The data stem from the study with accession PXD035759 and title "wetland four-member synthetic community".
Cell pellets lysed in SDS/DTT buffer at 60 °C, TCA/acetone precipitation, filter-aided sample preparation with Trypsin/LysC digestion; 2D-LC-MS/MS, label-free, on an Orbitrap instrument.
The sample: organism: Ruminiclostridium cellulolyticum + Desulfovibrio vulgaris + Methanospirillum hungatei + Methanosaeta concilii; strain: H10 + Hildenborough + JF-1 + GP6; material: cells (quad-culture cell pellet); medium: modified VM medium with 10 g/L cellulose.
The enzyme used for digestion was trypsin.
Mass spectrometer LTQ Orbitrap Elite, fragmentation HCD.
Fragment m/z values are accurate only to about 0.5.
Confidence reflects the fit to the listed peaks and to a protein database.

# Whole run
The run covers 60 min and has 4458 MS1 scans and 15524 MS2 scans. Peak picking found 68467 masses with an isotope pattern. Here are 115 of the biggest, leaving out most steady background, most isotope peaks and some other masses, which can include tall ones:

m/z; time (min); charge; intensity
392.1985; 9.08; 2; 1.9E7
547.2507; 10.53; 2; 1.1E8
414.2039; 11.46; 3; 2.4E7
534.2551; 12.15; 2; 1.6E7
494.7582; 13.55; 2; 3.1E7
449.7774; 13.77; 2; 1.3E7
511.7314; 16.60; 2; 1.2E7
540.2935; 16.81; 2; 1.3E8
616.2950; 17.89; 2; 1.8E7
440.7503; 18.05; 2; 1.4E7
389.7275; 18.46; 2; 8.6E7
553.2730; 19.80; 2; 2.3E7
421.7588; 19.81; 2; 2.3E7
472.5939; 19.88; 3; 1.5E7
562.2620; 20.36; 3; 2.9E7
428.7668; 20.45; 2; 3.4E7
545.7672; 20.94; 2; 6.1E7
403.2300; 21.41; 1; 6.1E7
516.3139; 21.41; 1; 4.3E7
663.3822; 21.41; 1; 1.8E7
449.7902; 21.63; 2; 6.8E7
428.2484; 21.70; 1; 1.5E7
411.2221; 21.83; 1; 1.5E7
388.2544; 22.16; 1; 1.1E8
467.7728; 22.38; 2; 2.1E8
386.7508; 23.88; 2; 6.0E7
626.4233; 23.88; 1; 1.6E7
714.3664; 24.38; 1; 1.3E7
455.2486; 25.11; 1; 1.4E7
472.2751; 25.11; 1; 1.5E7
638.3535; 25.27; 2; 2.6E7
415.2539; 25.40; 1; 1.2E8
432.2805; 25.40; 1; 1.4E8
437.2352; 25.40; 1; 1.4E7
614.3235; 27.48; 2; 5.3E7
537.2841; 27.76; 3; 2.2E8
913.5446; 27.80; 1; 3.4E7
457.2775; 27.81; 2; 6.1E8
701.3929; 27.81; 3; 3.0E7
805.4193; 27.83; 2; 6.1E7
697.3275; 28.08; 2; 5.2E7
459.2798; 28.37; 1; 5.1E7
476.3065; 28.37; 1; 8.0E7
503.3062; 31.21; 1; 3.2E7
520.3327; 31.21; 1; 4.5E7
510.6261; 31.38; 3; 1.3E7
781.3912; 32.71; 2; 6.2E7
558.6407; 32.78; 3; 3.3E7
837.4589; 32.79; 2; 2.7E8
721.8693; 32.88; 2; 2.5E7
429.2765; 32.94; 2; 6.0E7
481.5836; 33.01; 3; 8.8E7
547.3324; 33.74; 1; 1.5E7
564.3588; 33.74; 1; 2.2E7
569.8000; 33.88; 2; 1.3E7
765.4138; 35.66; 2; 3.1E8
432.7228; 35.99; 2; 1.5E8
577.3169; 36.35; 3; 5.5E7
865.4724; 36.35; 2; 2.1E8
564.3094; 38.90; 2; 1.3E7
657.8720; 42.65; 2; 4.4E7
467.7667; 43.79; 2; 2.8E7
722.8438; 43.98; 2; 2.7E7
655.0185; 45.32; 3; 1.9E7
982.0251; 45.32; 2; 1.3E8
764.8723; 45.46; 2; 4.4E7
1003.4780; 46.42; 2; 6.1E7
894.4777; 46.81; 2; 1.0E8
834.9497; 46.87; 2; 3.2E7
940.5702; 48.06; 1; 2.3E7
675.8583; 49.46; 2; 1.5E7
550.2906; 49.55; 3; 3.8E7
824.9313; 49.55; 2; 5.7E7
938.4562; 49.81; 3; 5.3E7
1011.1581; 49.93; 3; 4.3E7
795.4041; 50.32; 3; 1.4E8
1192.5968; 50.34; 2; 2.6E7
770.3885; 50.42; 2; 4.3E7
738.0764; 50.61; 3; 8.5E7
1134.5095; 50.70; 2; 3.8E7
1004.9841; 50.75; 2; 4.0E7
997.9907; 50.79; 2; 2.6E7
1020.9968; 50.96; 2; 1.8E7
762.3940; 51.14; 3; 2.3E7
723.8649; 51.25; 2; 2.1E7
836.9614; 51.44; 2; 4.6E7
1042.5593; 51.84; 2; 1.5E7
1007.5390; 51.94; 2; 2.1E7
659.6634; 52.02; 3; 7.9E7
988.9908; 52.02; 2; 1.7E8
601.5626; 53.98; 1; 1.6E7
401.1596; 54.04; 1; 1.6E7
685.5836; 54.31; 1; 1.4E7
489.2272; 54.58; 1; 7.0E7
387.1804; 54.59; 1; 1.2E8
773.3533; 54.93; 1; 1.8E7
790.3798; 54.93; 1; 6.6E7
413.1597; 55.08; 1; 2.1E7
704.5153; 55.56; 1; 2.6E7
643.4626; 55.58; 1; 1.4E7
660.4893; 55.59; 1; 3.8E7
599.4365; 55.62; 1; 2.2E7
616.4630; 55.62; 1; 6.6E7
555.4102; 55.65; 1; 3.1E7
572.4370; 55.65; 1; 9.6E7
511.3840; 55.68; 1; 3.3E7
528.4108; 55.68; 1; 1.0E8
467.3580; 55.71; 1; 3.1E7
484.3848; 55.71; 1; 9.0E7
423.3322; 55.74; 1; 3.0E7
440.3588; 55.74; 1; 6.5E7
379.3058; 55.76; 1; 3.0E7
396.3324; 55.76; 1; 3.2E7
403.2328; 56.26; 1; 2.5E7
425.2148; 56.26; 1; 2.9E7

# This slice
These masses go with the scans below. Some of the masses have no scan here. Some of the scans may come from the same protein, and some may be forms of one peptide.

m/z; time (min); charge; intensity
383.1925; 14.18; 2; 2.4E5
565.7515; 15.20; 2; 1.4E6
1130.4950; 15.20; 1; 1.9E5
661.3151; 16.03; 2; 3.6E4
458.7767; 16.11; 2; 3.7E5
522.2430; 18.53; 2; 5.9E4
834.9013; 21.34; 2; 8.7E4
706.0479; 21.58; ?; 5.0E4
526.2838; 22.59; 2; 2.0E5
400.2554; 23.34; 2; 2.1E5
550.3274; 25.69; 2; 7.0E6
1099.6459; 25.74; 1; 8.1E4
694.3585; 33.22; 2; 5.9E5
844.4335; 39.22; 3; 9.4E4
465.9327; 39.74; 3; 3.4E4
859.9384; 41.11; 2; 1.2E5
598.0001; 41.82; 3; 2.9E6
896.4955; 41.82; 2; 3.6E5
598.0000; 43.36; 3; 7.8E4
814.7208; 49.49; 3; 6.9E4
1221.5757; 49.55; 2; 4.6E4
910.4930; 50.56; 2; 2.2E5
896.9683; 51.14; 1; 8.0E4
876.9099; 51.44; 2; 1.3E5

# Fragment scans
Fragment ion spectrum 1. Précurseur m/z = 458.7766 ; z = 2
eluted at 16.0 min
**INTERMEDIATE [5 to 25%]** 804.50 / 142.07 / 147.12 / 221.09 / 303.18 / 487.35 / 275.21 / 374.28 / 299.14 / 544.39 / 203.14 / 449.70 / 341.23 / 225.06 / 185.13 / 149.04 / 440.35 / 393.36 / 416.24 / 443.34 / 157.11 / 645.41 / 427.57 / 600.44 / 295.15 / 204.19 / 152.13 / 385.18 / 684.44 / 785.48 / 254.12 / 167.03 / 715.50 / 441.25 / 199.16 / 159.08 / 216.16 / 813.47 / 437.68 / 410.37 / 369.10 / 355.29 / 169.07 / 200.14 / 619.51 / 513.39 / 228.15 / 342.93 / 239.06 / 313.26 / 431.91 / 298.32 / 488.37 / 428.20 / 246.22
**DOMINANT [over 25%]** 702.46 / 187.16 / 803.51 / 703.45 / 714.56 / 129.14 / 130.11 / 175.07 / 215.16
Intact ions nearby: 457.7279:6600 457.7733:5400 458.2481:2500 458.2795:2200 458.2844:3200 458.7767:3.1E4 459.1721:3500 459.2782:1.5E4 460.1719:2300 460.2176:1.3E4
First choice: LTGTGAIGVK - 99%
Fragment ions: y8 702.46, a2 187.16, y9 803.51, y8 isotope 703.45, y1-H2O 129.14, b2 215.16, y9 isotope 804.50, y1 147.12, y3 303.18, y5 487.35, y6 544.39, precursor-H2O++ 449.70, y4 416.24, y7 645.41, y8-H2O 684.44, y9-H2O 785.48, b3-H2O 254.12, b4-H2O 355.29, y2-H2O 228.15, y8-H2O++ 342.93, y5 isotope 488.37, y2 246.22

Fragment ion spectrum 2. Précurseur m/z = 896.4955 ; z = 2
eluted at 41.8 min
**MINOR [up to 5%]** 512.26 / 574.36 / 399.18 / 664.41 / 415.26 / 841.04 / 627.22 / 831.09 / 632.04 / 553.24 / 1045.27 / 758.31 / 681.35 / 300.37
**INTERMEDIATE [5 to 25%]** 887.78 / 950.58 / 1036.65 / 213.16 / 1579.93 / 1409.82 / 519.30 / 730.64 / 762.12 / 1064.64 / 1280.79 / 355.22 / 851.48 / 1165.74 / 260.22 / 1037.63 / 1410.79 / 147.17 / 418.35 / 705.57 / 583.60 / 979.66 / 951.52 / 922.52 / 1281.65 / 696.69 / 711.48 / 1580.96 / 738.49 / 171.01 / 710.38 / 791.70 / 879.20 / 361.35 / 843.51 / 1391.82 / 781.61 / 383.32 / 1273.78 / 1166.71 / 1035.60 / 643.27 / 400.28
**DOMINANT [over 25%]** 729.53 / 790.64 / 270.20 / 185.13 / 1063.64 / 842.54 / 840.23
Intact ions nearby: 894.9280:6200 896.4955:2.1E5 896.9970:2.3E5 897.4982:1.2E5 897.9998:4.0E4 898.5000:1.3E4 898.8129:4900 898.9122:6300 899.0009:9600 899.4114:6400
First choice: IVGLEDEGHLPLTGTLK - 99%
Fragment ions: y7 729.53, y15++ 790.64, b3 270.20, a2 185.13, b10 1063.64, y8 842.54, y16++ 840.23, precursor-H2O++ 887.78, b9 950.58, y10 1036.65, b2 213.16, y15 1579.93, y13 1409.82, y5 519.30, y7 isotope 730.64, y14++ 762.12, b10 isotope 1064.64, y12 1280.79, y11 1165.74, y2 260.22, y10 isotope 1037.63, y13 isotope 1410.79, y1 147.17, y4 418.35, y13++ 705.57, y11++ 583.60, y9 979.66, b9 isotope 951.52, a9 922.52, y12 isotope 1281.65, y7-H2O 711.48, y15 isotope 1580.96, b7-H2O 738.49, y3 361.35, y8 isotope 843.51, y13-H2O 1391.82, y15-H2O++ 781.61, b4 383.32, b12 1273.78, y11 isotope 1166.71, a10 1035.60, y4-H2O 400.28, b5 512.26, y11-H2O++ 574.36, y16-H2O++ 831.09, y12-H2O++ 632.04

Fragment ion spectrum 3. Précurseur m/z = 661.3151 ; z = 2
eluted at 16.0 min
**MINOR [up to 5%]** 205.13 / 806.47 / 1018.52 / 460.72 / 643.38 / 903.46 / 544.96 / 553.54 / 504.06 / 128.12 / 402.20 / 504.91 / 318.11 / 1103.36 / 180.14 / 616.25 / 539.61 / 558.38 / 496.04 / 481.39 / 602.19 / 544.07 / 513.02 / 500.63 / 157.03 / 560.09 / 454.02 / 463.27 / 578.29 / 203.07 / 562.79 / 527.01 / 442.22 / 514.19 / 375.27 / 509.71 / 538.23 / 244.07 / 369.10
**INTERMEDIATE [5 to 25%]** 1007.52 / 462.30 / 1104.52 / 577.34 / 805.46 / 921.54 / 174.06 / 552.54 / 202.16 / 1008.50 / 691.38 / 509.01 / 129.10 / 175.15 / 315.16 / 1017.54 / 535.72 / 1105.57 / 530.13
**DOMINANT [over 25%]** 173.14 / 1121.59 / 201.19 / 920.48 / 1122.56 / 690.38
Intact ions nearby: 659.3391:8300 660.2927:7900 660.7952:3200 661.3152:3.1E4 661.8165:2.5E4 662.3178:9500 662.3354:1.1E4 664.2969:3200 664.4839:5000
First choice: TVNSDDIDSTVR - 99%
Fragment ions: a2 173.14, y10 1121.59, b2 201.19, y8 920.48, y10 isotope 1122.56, y6 690.38, y9 1007.52, y4 462.30, y10-NH3 1104.52, y5 577.34, y7 805.46, y8 isotope 921.54, y10-H2O++ 552.54, y9 isotope 1008.50, y6 isotope 691.38, y1 175.15, b3 315.16, y10-NH3 isotope 1105.57, y7 isotope 806.47, y8++ 460.72, y8-NH3 903.46, b4 402.20, y4 isotope 463.27, y5 isotope 578.29, y3 375.27

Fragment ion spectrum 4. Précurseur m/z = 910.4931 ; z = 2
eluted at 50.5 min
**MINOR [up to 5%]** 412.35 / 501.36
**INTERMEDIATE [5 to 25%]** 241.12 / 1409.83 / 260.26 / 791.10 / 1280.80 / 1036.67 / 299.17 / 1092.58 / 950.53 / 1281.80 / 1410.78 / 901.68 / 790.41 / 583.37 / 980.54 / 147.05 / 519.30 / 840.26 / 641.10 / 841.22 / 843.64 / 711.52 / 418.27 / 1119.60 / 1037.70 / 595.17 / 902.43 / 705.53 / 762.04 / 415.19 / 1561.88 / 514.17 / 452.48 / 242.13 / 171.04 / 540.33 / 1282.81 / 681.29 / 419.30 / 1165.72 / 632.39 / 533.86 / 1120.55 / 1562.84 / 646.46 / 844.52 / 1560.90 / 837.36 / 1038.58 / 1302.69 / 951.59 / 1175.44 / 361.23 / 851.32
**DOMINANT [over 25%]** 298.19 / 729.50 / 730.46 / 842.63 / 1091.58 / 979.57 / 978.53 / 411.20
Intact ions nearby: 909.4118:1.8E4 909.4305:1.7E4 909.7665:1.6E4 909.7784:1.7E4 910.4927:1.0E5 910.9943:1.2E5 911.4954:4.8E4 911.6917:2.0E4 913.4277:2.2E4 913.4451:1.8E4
Relative to scan 2, the neutral mass is about 28.00 Da heavier. The peaks in common include that scan's y11, y11++, y12, y13, y13++, y14++, y15++ and y16++. Shifted by that mass: that scan's b2 to 241.12, b3 to 298.19, b4 to 411.20, b5 to 540.33, b9 to 978.53.
First choice: [+27.9949]-IVGLEDEGHLPLTGTLK - 85%
Fragment ions: b3 298.19, y7 729.50, y7 isotope 730.46, y8 842.63, b10 1091.58, y9 979.57, b9 978.53, b4 411.20, b2 241.12, y13 1409.83, y2 260.26, y12 1280.80, y10 1036.67, b10 isotope 1092.58, a9 950.53, y12 isotope 1281.80, y13 isotope 1410.78, precursor-H2O++ 901.68, y15++ 790.41, y11++ 583.37, y9 isotope 980.54, y1 147.05, y5 519.30, y16++ 840.26, y12++ 641.10, y8 isotope 843.64, y7-H2O 711.52, y4 418.27, y10 isotope 1037.70, b11++ 595.17, precursor-NH3++ 902.43, y13++ 705.53, y14++ 762.04, y15-H2O 1561.88, b5 540.33, y11 1165.72, y6 632.39, b15 1560.90, y3 361.23, b4 isotope 412.35, y5-H2O 501.36

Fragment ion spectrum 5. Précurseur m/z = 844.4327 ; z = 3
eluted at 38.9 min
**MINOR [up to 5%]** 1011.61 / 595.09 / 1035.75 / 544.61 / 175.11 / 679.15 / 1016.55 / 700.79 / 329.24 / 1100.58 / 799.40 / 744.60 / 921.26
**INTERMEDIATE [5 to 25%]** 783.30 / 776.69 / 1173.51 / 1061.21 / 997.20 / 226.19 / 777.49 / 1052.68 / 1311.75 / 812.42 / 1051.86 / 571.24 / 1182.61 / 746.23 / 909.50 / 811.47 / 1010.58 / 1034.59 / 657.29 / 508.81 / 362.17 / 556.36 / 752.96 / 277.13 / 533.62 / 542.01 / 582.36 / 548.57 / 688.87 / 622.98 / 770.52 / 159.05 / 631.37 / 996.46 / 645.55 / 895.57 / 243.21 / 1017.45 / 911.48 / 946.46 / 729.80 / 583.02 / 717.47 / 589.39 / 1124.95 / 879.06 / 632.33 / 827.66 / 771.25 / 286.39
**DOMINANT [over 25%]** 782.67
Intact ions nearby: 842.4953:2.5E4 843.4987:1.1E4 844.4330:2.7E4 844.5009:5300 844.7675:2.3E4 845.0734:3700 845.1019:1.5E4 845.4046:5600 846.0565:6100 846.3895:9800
First choice: VSPQQTTTYTLEATTYDGIVKSK - 99%
Fragment ions: y21+++ 782.67, y21-H2O+++ or y21-NH3+++ 776.69, y21++ 1173.51, y12 1311.75, y19-H2O++ or y19-NH3++ 1051.86, y11 1182.61, y8 909.50, y9 1010.58, y3 362.17, a2 159.05, y6 631.37, y18++ 996.46, y16++ 895.57, y9 isotope 1011.61

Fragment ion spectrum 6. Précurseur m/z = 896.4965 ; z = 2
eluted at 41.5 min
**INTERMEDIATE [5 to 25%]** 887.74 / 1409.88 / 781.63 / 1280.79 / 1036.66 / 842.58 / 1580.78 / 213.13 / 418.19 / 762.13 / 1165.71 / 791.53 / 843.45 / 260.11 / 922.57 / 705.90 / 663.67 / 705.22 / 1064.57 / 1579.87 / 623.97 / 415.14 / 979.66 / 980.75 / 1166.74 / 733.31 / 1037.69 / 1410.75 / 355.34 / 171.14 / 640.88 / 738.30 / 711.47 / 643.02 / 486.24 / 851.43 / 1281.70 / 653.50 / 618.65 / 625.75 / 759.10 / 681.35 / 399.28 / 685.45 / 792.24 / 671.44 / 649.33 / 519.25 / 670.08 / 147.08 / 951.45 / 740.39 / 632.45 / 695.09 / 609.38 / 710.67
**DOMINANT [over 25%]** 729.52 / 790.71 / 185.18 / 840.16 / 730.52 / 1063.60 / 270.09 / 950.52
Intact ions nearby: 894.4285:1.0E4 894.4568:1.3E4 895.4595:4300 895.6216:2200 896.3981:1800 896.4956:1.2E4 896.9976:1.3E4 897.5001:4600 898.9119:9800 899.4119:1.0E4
Same precursor as scan 2 and at about the same time. The peaks in common include that scan's y10, y11, y12, y13, y14++, y15, y15++ and y16++.
First choice: IVGLEDEGHLPLTGTLK - 99%
Fragment ions: y7 729.52, y15++ 790.71, a2 185.18, y16++ 840.16, y7 isotope 730.52, b10 1063.60, b3 270.09, b9 950.52, precursor-H2O++ 887.74, y13 1409.88, y12 1280.79, y10 1036.66, y8 842.58, b2 213.13, y4 418.19, y14++ 762.13, y11 1165.71, y2 260.11, b10 isotope 1064.57, y15 1579.87, y9 979.66, y11 isotope 1166.74, y10 isotope 1037.69, y13 isotope 1410.75, a4 355.34, y12++ 640.88, y7-H2O 711.47, y12 isotope 1281.70, y5 or y10++ 519.25, y1 147.08, b9 isotope 951.45, y6 632.45, b6-H2O 609.38

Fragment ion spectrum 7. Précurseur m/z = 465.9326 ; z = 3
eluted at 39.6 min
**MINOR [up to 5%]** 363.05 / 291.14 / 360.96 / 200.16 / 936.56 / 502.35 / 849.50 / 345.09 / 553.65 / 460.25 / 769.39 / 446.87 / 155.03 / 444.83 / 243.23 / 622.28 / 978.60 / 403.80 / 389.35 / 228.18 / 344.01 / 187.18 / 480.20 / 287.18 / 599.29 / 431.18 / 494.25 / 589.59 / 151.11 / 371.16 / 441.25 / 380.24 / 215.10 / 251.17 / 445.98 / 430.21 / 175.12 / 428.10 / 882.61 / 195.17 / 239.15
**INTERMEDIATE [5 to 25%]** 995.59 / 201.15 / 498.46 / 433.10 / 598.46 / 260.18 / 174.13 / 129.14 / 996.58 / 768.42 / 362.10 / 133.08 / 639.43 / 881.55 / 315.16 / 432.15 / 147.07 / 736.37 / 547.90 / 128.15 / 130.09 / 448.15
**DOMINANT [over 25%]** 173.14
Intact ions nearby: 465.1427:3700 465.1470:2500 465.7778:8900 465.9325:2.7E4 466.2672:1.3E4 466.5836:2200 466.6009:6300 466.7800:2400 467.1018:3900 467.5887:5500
First choice: SITVNLEHLEIK - 99%
Fragment ions: a2 173.14, y8 995.59, b2 201.15, y8++ 498.46, y7-NH3++ 433.10, y10++ 598.46, y2 260.18, y1-H2O 129.14, y8 isotope 996.58, y6 768.42, y5 639.43, y7 881.55, y1 147.07, y9++ 547.90, y4 502.35, y6 isotope 769.39, y2-NH3 243.23, y3 389.35, y7++ 441.25, y7 isotope 882.61

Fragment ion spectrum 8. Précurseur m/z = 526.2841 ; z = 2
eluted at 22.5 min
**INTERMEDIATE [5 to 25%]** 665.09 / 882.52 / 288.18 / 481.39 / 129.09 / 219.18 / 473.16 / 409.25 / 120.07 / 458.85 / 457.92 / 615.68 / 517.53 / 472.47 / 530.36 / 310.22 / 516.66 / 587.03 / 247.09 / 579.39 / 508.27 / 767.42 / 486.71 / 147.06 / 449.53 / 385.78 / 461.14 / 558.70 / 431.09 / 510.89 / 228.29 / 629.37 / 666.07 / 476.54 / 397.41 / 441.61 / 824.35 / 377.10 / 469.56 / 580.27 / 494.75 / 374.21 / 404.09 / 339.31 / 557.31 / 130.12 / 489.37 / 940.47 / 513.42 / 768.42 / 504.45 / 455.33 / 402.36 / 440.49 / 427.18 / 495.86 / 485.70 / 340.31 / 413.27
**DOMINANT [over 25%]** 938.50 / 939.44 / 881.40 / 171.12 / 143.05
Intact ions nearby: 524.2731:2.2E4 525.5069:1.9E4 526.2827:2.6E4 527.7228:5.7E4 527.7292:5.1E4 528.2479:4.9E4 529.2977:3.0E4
First choice: IGGGGMAVVYK - 99%
Fragment ions: y10 938.50, y10 isotope 939.44, y9 881.40, b2 171.12, a2 143.05, y9 isotope 882.52, y1-H2O 129.09, b6 473.16, y3 409.25, precursor-H2O++ 517.53, y2 310.22, y5 579.39, y4 508.27, y7 767.42, y1 147.06, b3 228.29, y8 824.35, y7 isotope 768.42, b6-H2O 455.33

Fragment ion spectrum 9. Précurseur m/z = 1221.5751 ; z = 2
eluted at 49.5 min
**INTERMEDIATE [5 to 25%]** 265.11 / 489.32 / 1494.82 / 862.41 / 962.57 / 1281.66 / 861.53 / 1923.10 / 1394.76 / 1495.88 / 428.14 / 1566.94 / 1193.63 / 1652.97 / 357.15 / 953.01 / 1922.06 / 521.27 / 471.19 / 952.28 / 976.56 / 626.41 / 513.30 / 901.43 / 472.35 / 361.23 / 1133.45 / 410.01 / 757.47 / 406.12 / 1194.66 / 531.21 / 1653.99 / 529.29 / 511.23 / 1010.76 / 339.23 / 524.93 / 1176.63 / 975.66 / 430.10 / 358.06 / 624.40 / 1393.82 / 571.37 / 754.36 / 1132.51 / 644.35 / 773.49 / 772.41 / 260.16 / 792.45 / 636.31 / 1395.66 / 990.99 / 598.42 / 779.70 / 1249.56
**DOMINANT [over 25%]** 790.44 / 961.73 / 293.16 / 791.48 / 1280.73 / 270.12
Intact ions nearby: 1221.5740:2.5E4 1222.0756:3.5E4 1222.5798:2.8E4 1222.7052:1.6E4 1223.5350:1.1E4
First choice: YELDPGDSATLSW[+31.9898]NAPGFQTIK - 90%
Fragment ions: y7 or b7 790.44, y18++ 961.73, b2 293.16, y11 1280.73, a2 265.11, y4 489.32, y13 1494.82, y11 isotope 1281.66, y8 861.53, y18 isotope 1923.10, y13 isotope 1495.88, y10 1193.63, y15 1652.97, y18 1922.06, b4 521.27, y3 361.23, b3 406.12, y10 isotope 1194.66, y15 isotope 1653.99, y10-NH3 1176.63, y9 975.66, y12 1393.82, y7-NH3 773.49, b7-H2O 772.41, y2 260.16, y5 636.31, b12 1249.56

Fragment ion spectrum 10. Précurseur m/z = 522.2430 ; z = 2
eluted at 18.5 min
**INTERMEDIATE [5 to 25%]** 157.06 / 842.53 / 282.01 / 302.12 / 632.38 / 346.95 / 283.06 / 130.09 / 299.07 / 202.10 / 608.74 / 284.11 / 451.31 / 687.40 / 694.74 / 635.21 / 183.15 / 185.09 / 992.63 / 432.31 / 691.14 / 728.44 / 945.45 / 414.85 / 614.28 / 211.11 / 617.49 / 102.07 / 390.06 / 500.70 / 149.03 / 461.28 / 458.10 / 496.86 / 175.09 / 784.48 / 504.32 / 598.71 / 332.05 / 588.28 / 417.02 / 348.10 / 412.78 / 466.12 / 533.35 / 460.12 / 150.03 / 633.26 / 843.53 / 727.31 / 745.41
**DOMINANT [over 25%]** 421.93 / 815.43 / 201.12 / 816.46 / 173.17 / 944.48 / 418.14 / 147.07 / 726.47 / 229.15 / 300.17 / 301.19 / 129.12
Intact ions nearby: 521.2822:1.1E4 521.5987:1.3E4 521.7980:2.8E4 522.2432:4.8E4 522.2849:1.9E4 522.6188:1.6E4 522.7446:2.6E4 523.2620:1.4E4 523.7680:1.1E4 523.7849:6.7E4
First choice: VESNYFER - 99%
Fragment ions: y6 815.43, a2 201.12, y6 isotope 816.46, y7 944.48, b2 229.15, y1-H2O 157.06, y3 451.31, y5 728.44, y7 isotope 945.45, y4 614.28, b2-H2O 211.11, y1 175.09

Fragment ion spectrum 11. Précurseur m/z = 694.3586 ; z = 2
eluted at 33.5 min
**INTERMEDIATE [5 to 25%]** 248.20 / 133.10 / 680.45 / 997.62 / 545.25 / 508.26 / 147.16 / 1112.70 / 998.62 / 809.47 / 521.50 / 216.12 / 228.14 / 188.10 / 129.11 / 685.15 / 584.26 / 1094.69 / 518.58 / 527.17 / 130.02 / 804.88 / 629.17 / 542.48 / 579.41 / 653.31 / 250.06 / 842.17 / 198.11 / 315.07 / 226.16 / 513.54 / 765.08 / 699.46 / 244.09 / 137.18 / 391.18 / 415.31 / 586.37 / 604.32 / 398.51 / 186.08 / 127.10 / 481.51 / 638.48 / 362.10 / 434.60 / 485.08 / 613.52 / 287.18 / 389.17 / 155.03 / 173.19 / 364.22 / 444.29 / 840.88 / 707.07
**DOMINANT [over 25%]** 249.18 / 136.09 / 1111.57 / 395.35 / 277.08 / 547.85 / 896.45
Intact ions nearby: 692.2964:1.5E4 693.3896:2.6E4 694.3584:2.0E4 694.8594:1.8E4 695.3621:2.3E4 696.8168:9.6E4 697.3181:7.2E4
First choice: YLNTSETAIFTK - 99%
Fragment ions: a2 249.18, y10 1111.57, y3 395.35, b2 277.08, y8 896.45, y2 248.20, y6 680.45, y9 997.62, y4 508.26, y1 147.16, y10 isotope 1112.70, y7 or b7 809.47, y1-H2O 129.11, y5 or b5 579.41, b3 391.18

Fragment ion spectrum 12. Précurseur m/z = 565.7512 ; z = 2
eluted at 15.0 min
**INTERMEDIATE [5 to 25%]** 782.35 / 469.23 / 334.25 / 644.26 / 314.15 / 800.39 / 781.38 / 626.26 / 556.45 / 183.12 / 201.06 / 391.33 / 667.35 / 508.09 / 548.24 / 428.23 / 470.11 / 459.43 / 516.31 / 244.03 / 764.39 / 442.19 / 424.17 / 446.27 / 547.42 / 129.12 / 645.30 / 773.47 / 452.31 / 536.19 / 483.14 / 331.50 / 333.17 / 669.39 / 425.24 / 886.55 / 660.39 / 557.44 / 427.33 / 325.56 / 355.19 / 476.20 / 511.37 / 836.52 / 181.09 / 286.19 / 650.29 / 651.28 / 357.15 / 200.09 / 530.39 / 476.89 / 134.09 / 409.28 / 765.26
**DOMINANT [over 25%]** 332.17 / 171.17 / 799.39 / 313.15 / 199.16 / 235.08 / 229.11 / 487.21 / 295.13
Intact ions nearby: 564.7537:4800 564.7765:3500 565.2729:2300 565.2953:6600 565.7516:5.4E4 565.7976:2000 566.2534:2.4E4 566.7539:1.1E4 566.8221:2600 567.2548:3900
First choice: LDGSNPTNPTD - 99%
Fragment ions: y3 332.17, b8 799.39, y2 235.08, b2 229.11, b5 487.21, b8-NH3 782.35, b5-H2O 469.23, y6 644.26, b8 isotope 800.39, b8-H2O 781.38, y6-H2O 626.26, a2 201.06, b7-H2O 667.35, y4 446.27, y6 isotope 645.30, b4-H2O 355.19, b3 286.19, y1 134.09

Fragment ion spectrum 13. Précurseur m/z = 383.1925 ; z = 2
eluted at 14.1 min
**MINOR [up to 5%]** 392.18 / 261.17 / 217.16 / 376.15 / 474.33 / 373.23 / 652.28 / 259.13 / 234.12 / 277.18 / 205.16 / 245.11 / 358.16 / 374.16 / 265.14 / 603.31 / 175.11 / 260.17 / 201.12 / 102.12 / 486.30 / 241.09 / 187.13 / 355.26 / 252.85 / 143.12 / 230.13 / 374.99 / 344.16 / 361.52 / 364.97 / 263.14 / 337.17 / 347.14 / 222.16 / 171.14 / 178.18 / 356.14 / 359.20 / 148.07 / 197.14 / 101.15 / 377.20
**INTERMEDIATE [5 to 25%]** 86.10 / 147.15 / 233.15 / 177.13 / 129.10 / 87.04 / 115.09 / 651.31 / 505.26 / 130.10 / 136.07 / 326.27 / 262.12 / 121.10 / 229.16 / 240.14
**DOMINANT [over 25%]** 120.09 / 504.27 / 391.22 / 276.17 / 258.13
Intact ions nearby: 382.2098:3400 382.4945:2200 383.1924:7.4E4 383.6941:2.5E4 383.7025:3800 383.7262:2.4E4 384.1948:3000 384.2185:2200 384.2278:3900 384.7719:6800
First choice: GGFIDEK - 99%
Fragment ions: imm F 120.09, y4 504.27, y3 391.22, y2 276.17, y2-H2O 258.13, imm L/I 86.10, y1 147.15, y1-H2O 129.10, b2 115.09, y5 651.31, y4 isotope 505.26, y5++ 326.27, b3 262.12, y3 isotope 392.18, y3-H2O 373.23, y5 isotope 652.28, b3-NH3 245.11

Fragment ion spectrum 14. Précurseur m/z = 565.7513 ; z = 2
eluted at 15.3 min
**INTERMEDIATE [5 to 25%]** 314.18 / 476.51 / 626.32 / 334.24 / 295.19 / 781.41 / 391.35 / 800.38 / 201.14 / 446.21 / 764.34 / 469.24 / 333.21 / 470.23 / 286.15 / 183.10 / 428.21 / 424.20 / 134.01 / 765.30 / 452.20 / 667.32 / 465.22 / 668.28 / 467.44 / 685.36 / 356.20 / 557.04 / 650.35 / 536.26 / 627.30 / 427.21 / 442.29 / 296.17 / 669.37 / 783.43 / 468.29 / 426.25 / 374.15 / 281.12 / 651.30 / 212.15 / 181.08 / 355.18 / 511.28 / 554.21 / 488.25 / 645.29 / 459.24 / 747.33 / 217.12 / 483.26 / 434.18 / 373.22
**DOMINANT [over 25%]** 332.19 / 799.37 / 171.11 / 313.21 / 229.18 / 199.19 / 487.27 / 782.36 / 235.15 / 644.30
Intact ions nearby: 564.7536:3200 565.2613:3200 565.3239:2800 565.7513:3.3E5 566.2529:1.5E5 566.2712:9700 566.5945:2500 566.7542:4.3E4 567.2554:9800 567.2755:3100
The same precursor as scan 12 and at about the same time. Recurring here: scan 12's b3, b5, b8, y1, y2, y3, y4 and y6.
First choice: LDGSNPTNPTD - 99%
Fragment ions: y3 332.19, b8 799.37, b2 229.18, b5 487.27, b8-NH3 782.36, y2 235.15, y6 644.30, y6-H2O 626.32, b8-H2O 781.41, b8 isotope 800.38, a2 201.14, y4 446.21, b5-H2O 469.24, b3 286.15, y4-H2O 428.21, y1 134.01, b7-H2O 667.32, b7 685.36, precursor-H2O++ 557.04, b8-NH3 isotope 783.43, b2-NH3 212.15, b4-H2O 355.18, b5 isotope 488.25, y6 isotope 645.29, a5 459.24, y2-H2O 217.12, b4 373.22

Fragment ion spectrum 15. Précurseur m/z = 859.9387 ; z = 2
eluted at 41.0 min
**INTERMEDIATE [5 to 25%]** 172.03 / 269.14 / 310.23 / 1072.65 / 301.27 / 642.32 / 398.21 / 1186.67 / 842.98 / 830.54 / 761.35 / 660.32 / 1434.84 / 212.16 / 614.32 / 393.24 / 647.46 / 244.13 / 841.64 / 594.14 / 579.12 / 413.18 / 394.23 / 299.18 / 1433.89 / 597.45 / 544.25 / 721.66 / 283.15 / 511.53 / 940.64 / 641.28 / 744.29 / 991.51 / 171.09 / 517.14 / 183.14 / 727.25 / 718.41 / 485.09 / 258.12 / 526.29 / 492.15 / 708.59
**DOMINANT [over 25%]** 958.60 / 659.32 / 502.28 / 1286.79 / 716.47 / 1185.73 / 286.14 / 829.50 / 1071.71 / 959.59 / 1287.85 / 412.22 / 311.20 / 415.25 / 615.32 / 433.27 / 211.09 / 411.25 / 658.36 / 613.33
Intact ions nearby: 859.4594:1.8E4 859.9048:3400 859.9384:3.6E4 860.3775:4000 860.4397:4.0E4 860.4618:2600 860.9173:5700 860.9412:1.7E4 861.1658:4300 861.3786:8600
First choice: NGNFTNLELTISNGPK - 99%
Fragment ions: y9 958.60, y5 502.28, y12 1286.79, y7 716.47, y11 1185.73, b3 286.14, y8 829.50, y10 1071.71, y9 isotope 959.59, y12 isotope 1287.85, y4 or b4-H2O 415.25, y6 615.32, b4 433.27, b2 172.03, b3-NH3 269.14, y10 isotope 1072.65, y3 301.27, y4-NH3 398.21, y11 isotope 1186.67, y8 isotope 830.54, b7 761.35, y2 244.13, y13 1433.89, y6-H2O 597.45, y3-H2O 283.15, a3 258.12, y13-H2O++ 708.59

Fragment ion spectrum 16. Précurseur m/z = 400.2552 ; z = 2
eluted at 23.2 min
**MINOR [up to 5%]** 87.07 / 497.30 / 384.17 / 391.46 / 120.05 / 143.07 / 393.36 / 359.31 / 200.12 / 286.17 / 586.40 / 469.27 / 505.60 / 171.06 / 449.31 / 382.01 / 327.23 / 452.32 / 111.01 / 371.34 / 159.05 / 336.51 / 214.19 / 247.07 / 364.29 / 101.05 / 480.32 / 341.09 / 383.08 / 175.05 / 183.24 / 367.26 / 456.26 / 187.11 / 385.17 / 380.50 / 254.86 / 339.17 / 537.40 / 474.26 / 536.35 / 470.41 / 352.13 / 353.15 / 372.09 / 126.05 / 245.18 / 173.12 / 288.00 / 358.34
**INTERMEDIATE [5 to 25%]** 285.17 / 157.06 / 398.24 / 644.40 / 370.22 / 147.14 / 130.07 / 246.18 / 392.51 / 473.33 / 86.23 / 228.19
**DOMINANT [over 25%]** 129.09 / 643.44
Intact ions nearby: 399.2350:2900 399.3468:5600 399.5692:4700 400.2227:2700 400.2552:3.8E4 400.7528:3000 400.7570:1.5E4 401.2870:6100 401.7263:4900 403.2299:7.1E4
First choice: GVGLNIVK - 99%
Fragment ions: a2 129.09, y6 643.44, b2 157.06, y6 isotope 644.40, y1 147.14, y2 246.18, y4 473.33, imm L/I 86.23, y2-H2O 228.19, y3 359.31, y5 586.40, b4 327.23, b3 214.19, y4 isotope 474.26

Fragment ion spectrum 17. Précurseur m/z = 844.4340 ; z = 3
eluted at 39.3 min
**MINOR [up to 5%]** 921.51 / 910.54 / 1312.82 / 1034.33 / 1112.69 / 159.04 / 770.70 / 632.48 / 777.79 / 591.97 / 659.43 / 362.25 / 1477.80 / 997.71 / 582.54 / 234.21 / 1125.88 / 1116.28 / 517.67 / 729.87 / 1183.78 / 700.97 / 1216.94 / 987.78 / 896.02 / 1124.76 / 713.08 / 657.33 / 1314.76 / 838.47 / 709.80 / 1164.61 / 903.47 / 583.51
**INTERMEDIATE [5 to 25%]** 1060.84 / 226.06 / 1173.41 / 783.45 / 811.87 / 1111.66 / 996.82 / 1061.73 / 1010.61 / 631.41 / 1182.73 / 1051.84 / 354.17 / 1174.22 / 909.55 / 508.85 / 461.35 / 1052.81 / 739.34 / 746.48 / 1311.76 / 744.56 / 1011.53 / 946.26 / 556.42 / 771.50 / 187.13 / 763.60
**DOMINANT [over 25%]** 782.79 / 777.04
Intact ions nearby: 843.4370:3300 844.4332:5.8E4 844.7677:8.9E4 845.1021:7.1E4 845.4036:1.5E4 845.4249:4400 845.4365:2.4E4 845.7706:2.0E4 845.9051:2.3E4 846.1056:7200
The same precursor as scan 5 and at about the same time. The peaks in common include that scan's y6, y8, y9, y11, y12, y18++, y21++ and y21+++.
First choice: VSPQQTTTYTLEATTYDGIVKSK - 99%
Fragment ions: y21+++ 782.79, y19++ 1060.84, y21++ 1173.41, b15++ or y22+++ 811.87, y10 1111.66, y18++ 996.82, y9 1010.61, y6 631.41, y11 1182.73, y19-H2O++ 1051.84, y8 909.55, y4 461.35, y7 746.48, y12 1311.76, y9 isotope 1011.53, y17++ 946.26, b2 187.13, y14++ 763.60, y8 isotope 910.54, y12 isotope 1312.82, y10 isotope 1112.69, y6 isotope 632.48, y11++ 591.97, y3 362.25, y2 234.21, y11 isotope 1183.78, y20++ 1124.76, y13++ 713.08

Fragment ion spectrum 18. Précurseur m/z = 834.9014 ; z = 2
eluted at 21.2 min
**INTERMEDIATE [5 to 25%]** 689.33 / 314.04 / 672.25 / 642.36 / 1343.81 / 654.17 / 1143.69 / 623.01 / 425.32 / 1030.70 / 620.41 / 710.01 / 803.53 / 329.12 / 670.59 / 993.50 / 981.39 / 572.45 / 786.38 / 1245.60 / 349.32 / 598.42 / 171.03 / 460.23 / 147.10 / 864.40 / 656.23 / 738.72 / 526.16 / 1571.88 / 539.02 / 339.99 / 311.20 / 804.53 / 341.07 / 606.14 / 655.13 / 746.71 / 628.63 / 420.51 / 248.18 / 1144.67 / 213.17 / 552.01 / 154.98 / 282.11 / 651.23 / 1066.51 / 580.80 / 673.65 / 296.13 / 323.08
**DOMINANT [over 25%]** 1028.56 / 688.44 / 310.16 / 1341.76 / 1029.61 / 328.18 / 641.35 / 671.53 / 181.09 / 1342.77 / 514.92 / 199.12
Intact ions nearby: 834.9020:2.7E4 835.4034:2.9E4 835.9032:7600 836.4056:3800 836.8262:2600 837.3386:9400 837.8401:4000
First choice: PTEPTDPQDPIETTK - 99%
Fragment ions: y9 1028.56, y6 688.44, b3-H2O 310.16, y12 1341.76, y9 isotope 1029.61, b3 328.18, b6 641.35, y12++ 671.53, b2-H2O 181.09, y12 isotope 1342.77, y9++ 514.92, b2 199.12, y6 isotope 689.33, b6 isotope 642.36, y10 1143.69, y11++ 623.01, b4 425.32, y7 803.53, b9 981.39, y10++ 572.45, y14++ or y7-NH3 786.38, y3 349.32, y4-H2O 460.23, y1 147.10, y14 1571.88, y7 isotope 804.53, y2 248.18, y10 isotope 1144.67

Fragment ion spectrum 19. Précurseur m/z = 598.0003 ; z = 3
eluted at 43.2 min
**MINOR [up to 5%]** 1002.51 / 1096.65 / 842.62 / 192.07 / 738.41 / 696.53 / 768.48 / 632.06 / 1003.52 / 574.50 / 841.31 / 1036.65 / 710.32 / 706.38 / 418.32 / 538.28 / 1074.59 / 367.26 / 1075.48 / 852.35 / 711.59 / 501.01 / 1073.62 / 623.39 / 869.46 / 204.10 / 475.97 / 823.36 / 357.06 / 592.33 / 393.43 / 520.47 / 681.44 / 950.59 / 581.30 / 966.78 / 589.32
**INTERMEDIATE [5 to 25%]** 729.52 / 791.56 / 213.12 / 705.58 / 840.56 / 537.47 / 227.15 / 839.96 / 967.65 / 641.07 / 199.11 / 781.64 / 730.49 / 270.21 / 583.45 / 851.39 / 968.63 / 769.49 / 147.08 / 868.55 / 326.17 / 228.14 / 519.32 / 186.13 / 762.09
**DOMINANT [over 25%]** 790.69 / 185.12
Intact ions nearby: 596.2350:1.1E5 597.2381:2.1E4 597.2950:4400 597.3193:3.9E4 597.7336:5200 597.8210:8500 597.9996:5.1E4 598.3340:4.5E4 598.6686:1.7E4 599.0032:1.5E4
Same neutral mass as scan 6, at another charge, but 2 min later. Shared peaks include scan 6's y4, y7, y8, y10, y12++, y14++, y15++ and y16++.
First choice: IVGLEDEGHLPLTGTLK - 99%
Fragment ions: y15++ 790.69, a2 185.12, y7 729.52, b2 213.12, y13++ 705.58, y16++ 839.96, y12++ 641.07, y7 isotope 730.49, b3 270.21, y11++ 583.45, y1 147.08, y5 519.32, y14++ 762.09, y8 842.62, b7-H2O 738.41, y10 1036.65, y4 418.32, y5 isotope 520.47, b9 950.59

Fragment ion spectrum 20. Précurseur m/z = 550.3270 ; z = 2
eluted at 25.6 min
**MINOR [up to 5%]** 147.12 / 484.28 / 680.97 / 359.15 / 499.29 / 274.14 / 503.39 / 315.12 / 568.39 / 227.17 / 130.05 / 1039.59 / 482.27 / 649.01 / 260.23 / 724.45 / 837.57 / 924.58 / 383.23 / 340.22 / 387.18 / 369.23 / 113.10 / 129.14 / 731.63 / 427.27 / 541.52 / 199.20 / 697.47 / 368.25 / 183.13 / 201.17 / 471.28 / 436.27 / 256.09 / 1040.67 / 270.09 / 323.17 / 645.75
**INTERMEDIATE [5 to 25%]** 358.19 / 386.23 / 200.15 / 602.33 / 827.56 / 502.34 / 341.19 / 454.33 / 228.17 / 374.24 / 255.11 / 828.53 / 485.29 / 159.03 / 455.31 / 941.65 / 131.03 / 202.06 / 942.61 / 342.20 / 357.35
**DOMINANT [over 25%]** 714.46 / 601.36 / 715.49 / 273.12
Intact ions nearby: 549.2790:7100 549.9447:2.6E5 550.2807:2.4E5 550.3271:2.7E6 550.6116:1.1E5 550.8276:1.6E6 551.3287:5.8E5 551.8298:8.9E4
First choice: ASNIIVQNLK - 99%
Fragment ions: y6 714.46, y5 601.36, y6 isotope 715.49, b3 273.12, a4 358.19, b4 386.23, y5 isotope 602.33, y7 827.56, y4 502.34, y3 374.24, b3-H2O 255.11, y7 isotope 828.53, y4-NH3 485.29, b2 159.03, y8 941.65, a2 131.03, y8 isotope 942.61, y1 147.12, y4-H2O 484.28, b5 499.29, y4 isotope 503.39, y1-NH3 130.05, b5-NH3 482.27, y2 260.23, y8-NH3 924.58, b4 isotope 387.18, b4-NH3 369.23, y1-H2O 129.14, y6-NH3 697.47, b4-H2O 368.25

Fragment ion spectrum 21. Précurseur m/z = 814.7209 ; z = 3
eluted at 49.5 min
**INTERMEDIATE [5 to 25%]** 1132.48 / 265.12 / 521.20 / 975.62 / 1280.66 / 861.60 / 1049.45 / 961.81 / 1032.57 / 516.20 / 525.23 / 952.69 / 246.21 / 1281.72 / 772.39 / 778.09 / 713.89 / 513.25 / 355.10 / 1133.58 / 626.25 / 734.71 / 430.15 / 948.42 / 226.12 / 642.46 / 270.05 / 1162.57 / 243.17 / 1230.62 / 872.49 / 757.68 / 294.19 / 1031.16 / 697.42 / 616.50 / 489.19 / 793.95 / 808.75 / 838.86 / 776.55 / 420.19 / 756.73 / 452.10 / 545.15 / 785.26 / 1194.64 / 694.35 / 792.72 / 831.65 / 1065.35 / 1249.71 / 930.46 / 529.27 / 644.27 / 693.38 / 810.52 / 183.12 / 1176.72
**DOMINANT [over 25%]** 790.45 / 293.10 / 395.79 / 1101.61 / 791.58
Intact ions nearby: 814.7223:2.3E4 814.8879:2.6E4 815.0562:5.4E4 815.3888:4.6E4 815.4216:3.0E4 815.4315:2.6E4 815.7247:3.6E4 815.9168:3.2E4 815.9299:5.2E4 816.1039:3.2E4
Same neutral mass as scan 9, at another charge and at about the same time. The peaks in common include that scan's b2, b4, b12, y4, y8, y9, y11 and y18++.
First choice: YELDPGDSATLSW[+31.9898]NAPGFQTIK - 90%
Fragment ions: y7 790.45, b2 293.10, y7++ or b7++ 395.79, a2 265.12, b4 521.20, y9 975.62, y11 1280.66, y8 861.60, b10 1049.45, y18++ 961.81, b19-H2O++ 1032.57, b10++ 525.23, y18-H2O++ 952.69, y11 isotope 1281.72, b7-H2O or y7-H2O 772.39, b13++ 734.71, b9 948.42, b11 1162.57, y2-NH3 243.17, y12++ 697.42, y4 489.19, precursor-H2O+++ 808.75, b12 1249.71, b9-H2O 930.46, y6 693.38

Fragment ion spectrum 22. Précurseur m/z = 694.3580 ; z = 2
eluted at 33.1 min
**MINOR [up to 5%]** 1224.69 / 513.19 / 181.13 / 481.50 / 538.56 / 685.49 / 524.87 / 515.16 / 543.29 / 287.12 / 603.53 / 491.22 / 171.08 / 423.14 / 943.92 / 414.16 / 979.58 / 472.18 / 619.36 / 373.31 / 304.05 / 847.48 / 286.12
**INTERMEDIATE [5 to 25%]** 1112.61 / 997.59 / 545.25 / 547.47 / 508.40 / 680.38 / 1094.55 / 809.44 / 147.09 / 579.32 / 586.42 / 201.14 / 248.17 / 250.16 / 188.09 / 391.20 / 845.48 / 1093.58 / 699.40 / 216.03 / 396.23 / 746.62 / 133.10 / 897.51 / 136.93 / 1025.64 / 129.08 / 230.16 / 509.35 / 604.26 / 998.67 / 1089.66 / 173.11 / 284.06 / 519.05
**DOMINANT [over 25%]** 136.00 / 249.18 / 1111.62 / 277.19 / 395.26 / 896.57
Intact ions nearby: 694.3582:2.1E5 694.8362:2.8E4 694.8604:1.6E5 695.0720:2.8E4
Same precursor as scan 11 and at about the same time. Shared peaks include scan 11's y1, y2, y3, y4, y6, y8, y9 and y10.
First choice: YLNTSETAIFTK - 99%
Fragment ions: a2 249.18, y10 1111.62, b2 277.19, y3 395.26, y8 896.57, y10 isotope 1112.61, y9 997.59, y10-H2O++ 547.47, y4 508.40, y6 680.38, y10-NH3 1094.55, y7 or b7 809.44, y1 147.09, b5 or y5 579.32, y2 248.17, b3 391.20, y10-H2O 1093.58, y3 isotope 396.23, y8 isotope 897.51, y1-H2O 129.08, y2-H2O 230.16, y4 isotope 509.35, y9 isotope 998.67, precursor-H2O++ 685.49, y4-NH3 491.22, y9-H2O 979.58, b3-H2O 373.31

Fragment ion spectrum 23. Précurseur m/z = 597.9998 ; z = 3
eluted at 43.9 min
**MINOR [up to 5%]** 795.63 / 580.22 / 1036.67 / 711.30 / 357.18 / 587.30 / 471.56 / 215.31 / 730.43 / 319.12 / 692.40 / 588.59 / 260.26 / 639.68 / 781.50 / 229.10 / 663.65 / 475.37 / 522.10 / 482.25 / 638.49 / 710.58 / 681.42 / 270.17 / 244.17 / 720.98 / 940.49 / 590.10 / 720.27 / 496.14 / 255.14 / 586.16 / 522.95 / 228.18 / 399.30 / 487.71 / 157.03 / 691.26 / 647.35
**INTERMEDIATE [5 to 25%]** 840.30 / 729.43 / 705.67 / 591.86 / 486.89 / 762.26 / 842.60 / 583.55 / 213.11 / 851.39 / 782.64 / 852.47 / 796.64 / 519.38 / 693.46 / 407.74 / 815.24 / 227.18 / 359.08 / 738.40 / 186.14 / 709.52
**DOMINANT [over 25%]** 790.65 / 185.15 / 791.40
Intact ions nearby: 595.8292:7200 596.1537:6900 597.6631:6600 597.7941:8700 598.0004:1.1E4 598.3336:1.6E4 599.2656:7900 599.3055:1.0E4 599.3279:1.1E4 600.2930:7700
The same neutral mass as scan 6, in a different charge state, but 2 min later. Recurring here: that scan's b2, b3, y7, y8, y10, y14++, y15++ and y16++.
First choice: IVGLEDEGHLPLTGTLK - 99%
Fragment ions: y15++ 790.65, a2 185.15, y16++ 840.30, y7 729.43, y13++ 705.67, y14++ 762.26, y8 842.60, y11++ 583.55, b2 213.11, y5 519.38, b7-H2O 738.40, y10 1036.67, y7 isotope 730.43, b3 270.17

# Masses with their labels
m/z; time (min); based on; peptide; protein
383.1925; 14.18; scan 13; GGFIDEK; non-specific serine/threonine protein kinase (B8I261)
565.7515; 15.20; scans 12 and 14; LDGSNPTNPTD; Probable pectate lyase C (B8I4T1)
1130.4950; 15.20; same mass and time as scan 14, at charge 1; LDGSNPTNPTD; Probable pectate lyase C (B8I4T1)
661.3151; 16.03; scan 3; TVNSDDIDSTVR; non-specific serine/threonine protein kinase (B8I261)
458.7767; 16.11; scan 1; LTGTGAIGVK; Probable pectate lyase C (B8I4T1)
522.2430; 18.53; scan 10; VESNYFER; Probable pectate lyase C (B8I4T1)
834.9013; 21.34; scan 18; PTEPTDPQDPIETTK; Probable pectate lyase C (B8I4T1)
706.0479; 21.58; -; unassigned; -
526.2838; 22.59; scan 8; IGGGGMAVVYK; non-specific serine/threonine protein kinase (B8I261)
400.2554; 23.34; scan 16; GVGLNIVK; Probable pectate lyase C (B8I4T1)
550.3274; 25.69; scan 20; ASNIIVQNLK; Probable pectate lyase C (B8I4T1)
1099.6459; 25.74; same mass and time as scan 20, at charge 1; ASNIIVQNLK; Probable pectate lyase C (B8I4T1)
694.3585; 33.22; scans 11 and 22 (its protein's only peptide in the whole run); YLNTSETAIFTK; ABC transporter substrate-binding protein (B8I163) (rests on one peptide)
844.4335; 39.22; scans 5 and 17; VSPQQTTTYTLEATTYDGIVKSK; Ccel_3195
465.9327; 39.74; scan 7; SITVNLEHLEIK; Ccel_3195
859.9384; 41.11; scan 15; NGNFTNLELTISNGPK; non-specific serine/threonine protein kinase (B8I261)
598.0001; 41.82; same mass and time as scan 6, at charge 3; IVGLEDEGHLPLTGTLK; Ccel_3195
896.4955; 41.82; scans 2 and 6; IVGLEDEGHLPLTGTLK; Ccel_3195
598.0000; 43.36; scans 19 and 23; IVGLEDEGHLPLTGTLK; Ccel_3195
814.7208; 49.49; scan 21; YELDPGDSATLSW[+31.9898]NAPGFQTIK; Ccel_3195
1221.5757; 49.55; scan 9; YELDPGDSATLSW[+31.9898]NAPGFQTIK; Ccel_3195
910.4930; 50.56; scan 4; [+27.9949]-IVGLEDEGHLPLTGTLK; Ccel_3195
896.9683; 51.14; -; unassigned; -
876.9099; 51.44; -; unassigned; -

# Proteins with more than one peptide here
- Scans 1, 10, 12, 14, 16, 18 and 20: 6 peptides of Probable pectate lyase C (Ccel_2243, B8I4T1). These scans cover residues 89-98, 116-133, 274-281 and 360-385 of its 462 residues.
- Scans 2, 4, 5, 6, 7, 9, 17, 19, 21 and 23: 4 peptides of Uncharacterized protein Ccel_3195 (Ccel_3195, B8I0F9). These scans cover residues 110-121 and 207-268 of its 361 residues.
- Scans 3, 8, 13 and 15: 4 peptides of non-specific serine/threonine protein kinase (Ccel_1535, B8I261). These scans cover residues 16-26, 183-189, 293-304 and 414-429 of its 627 residues.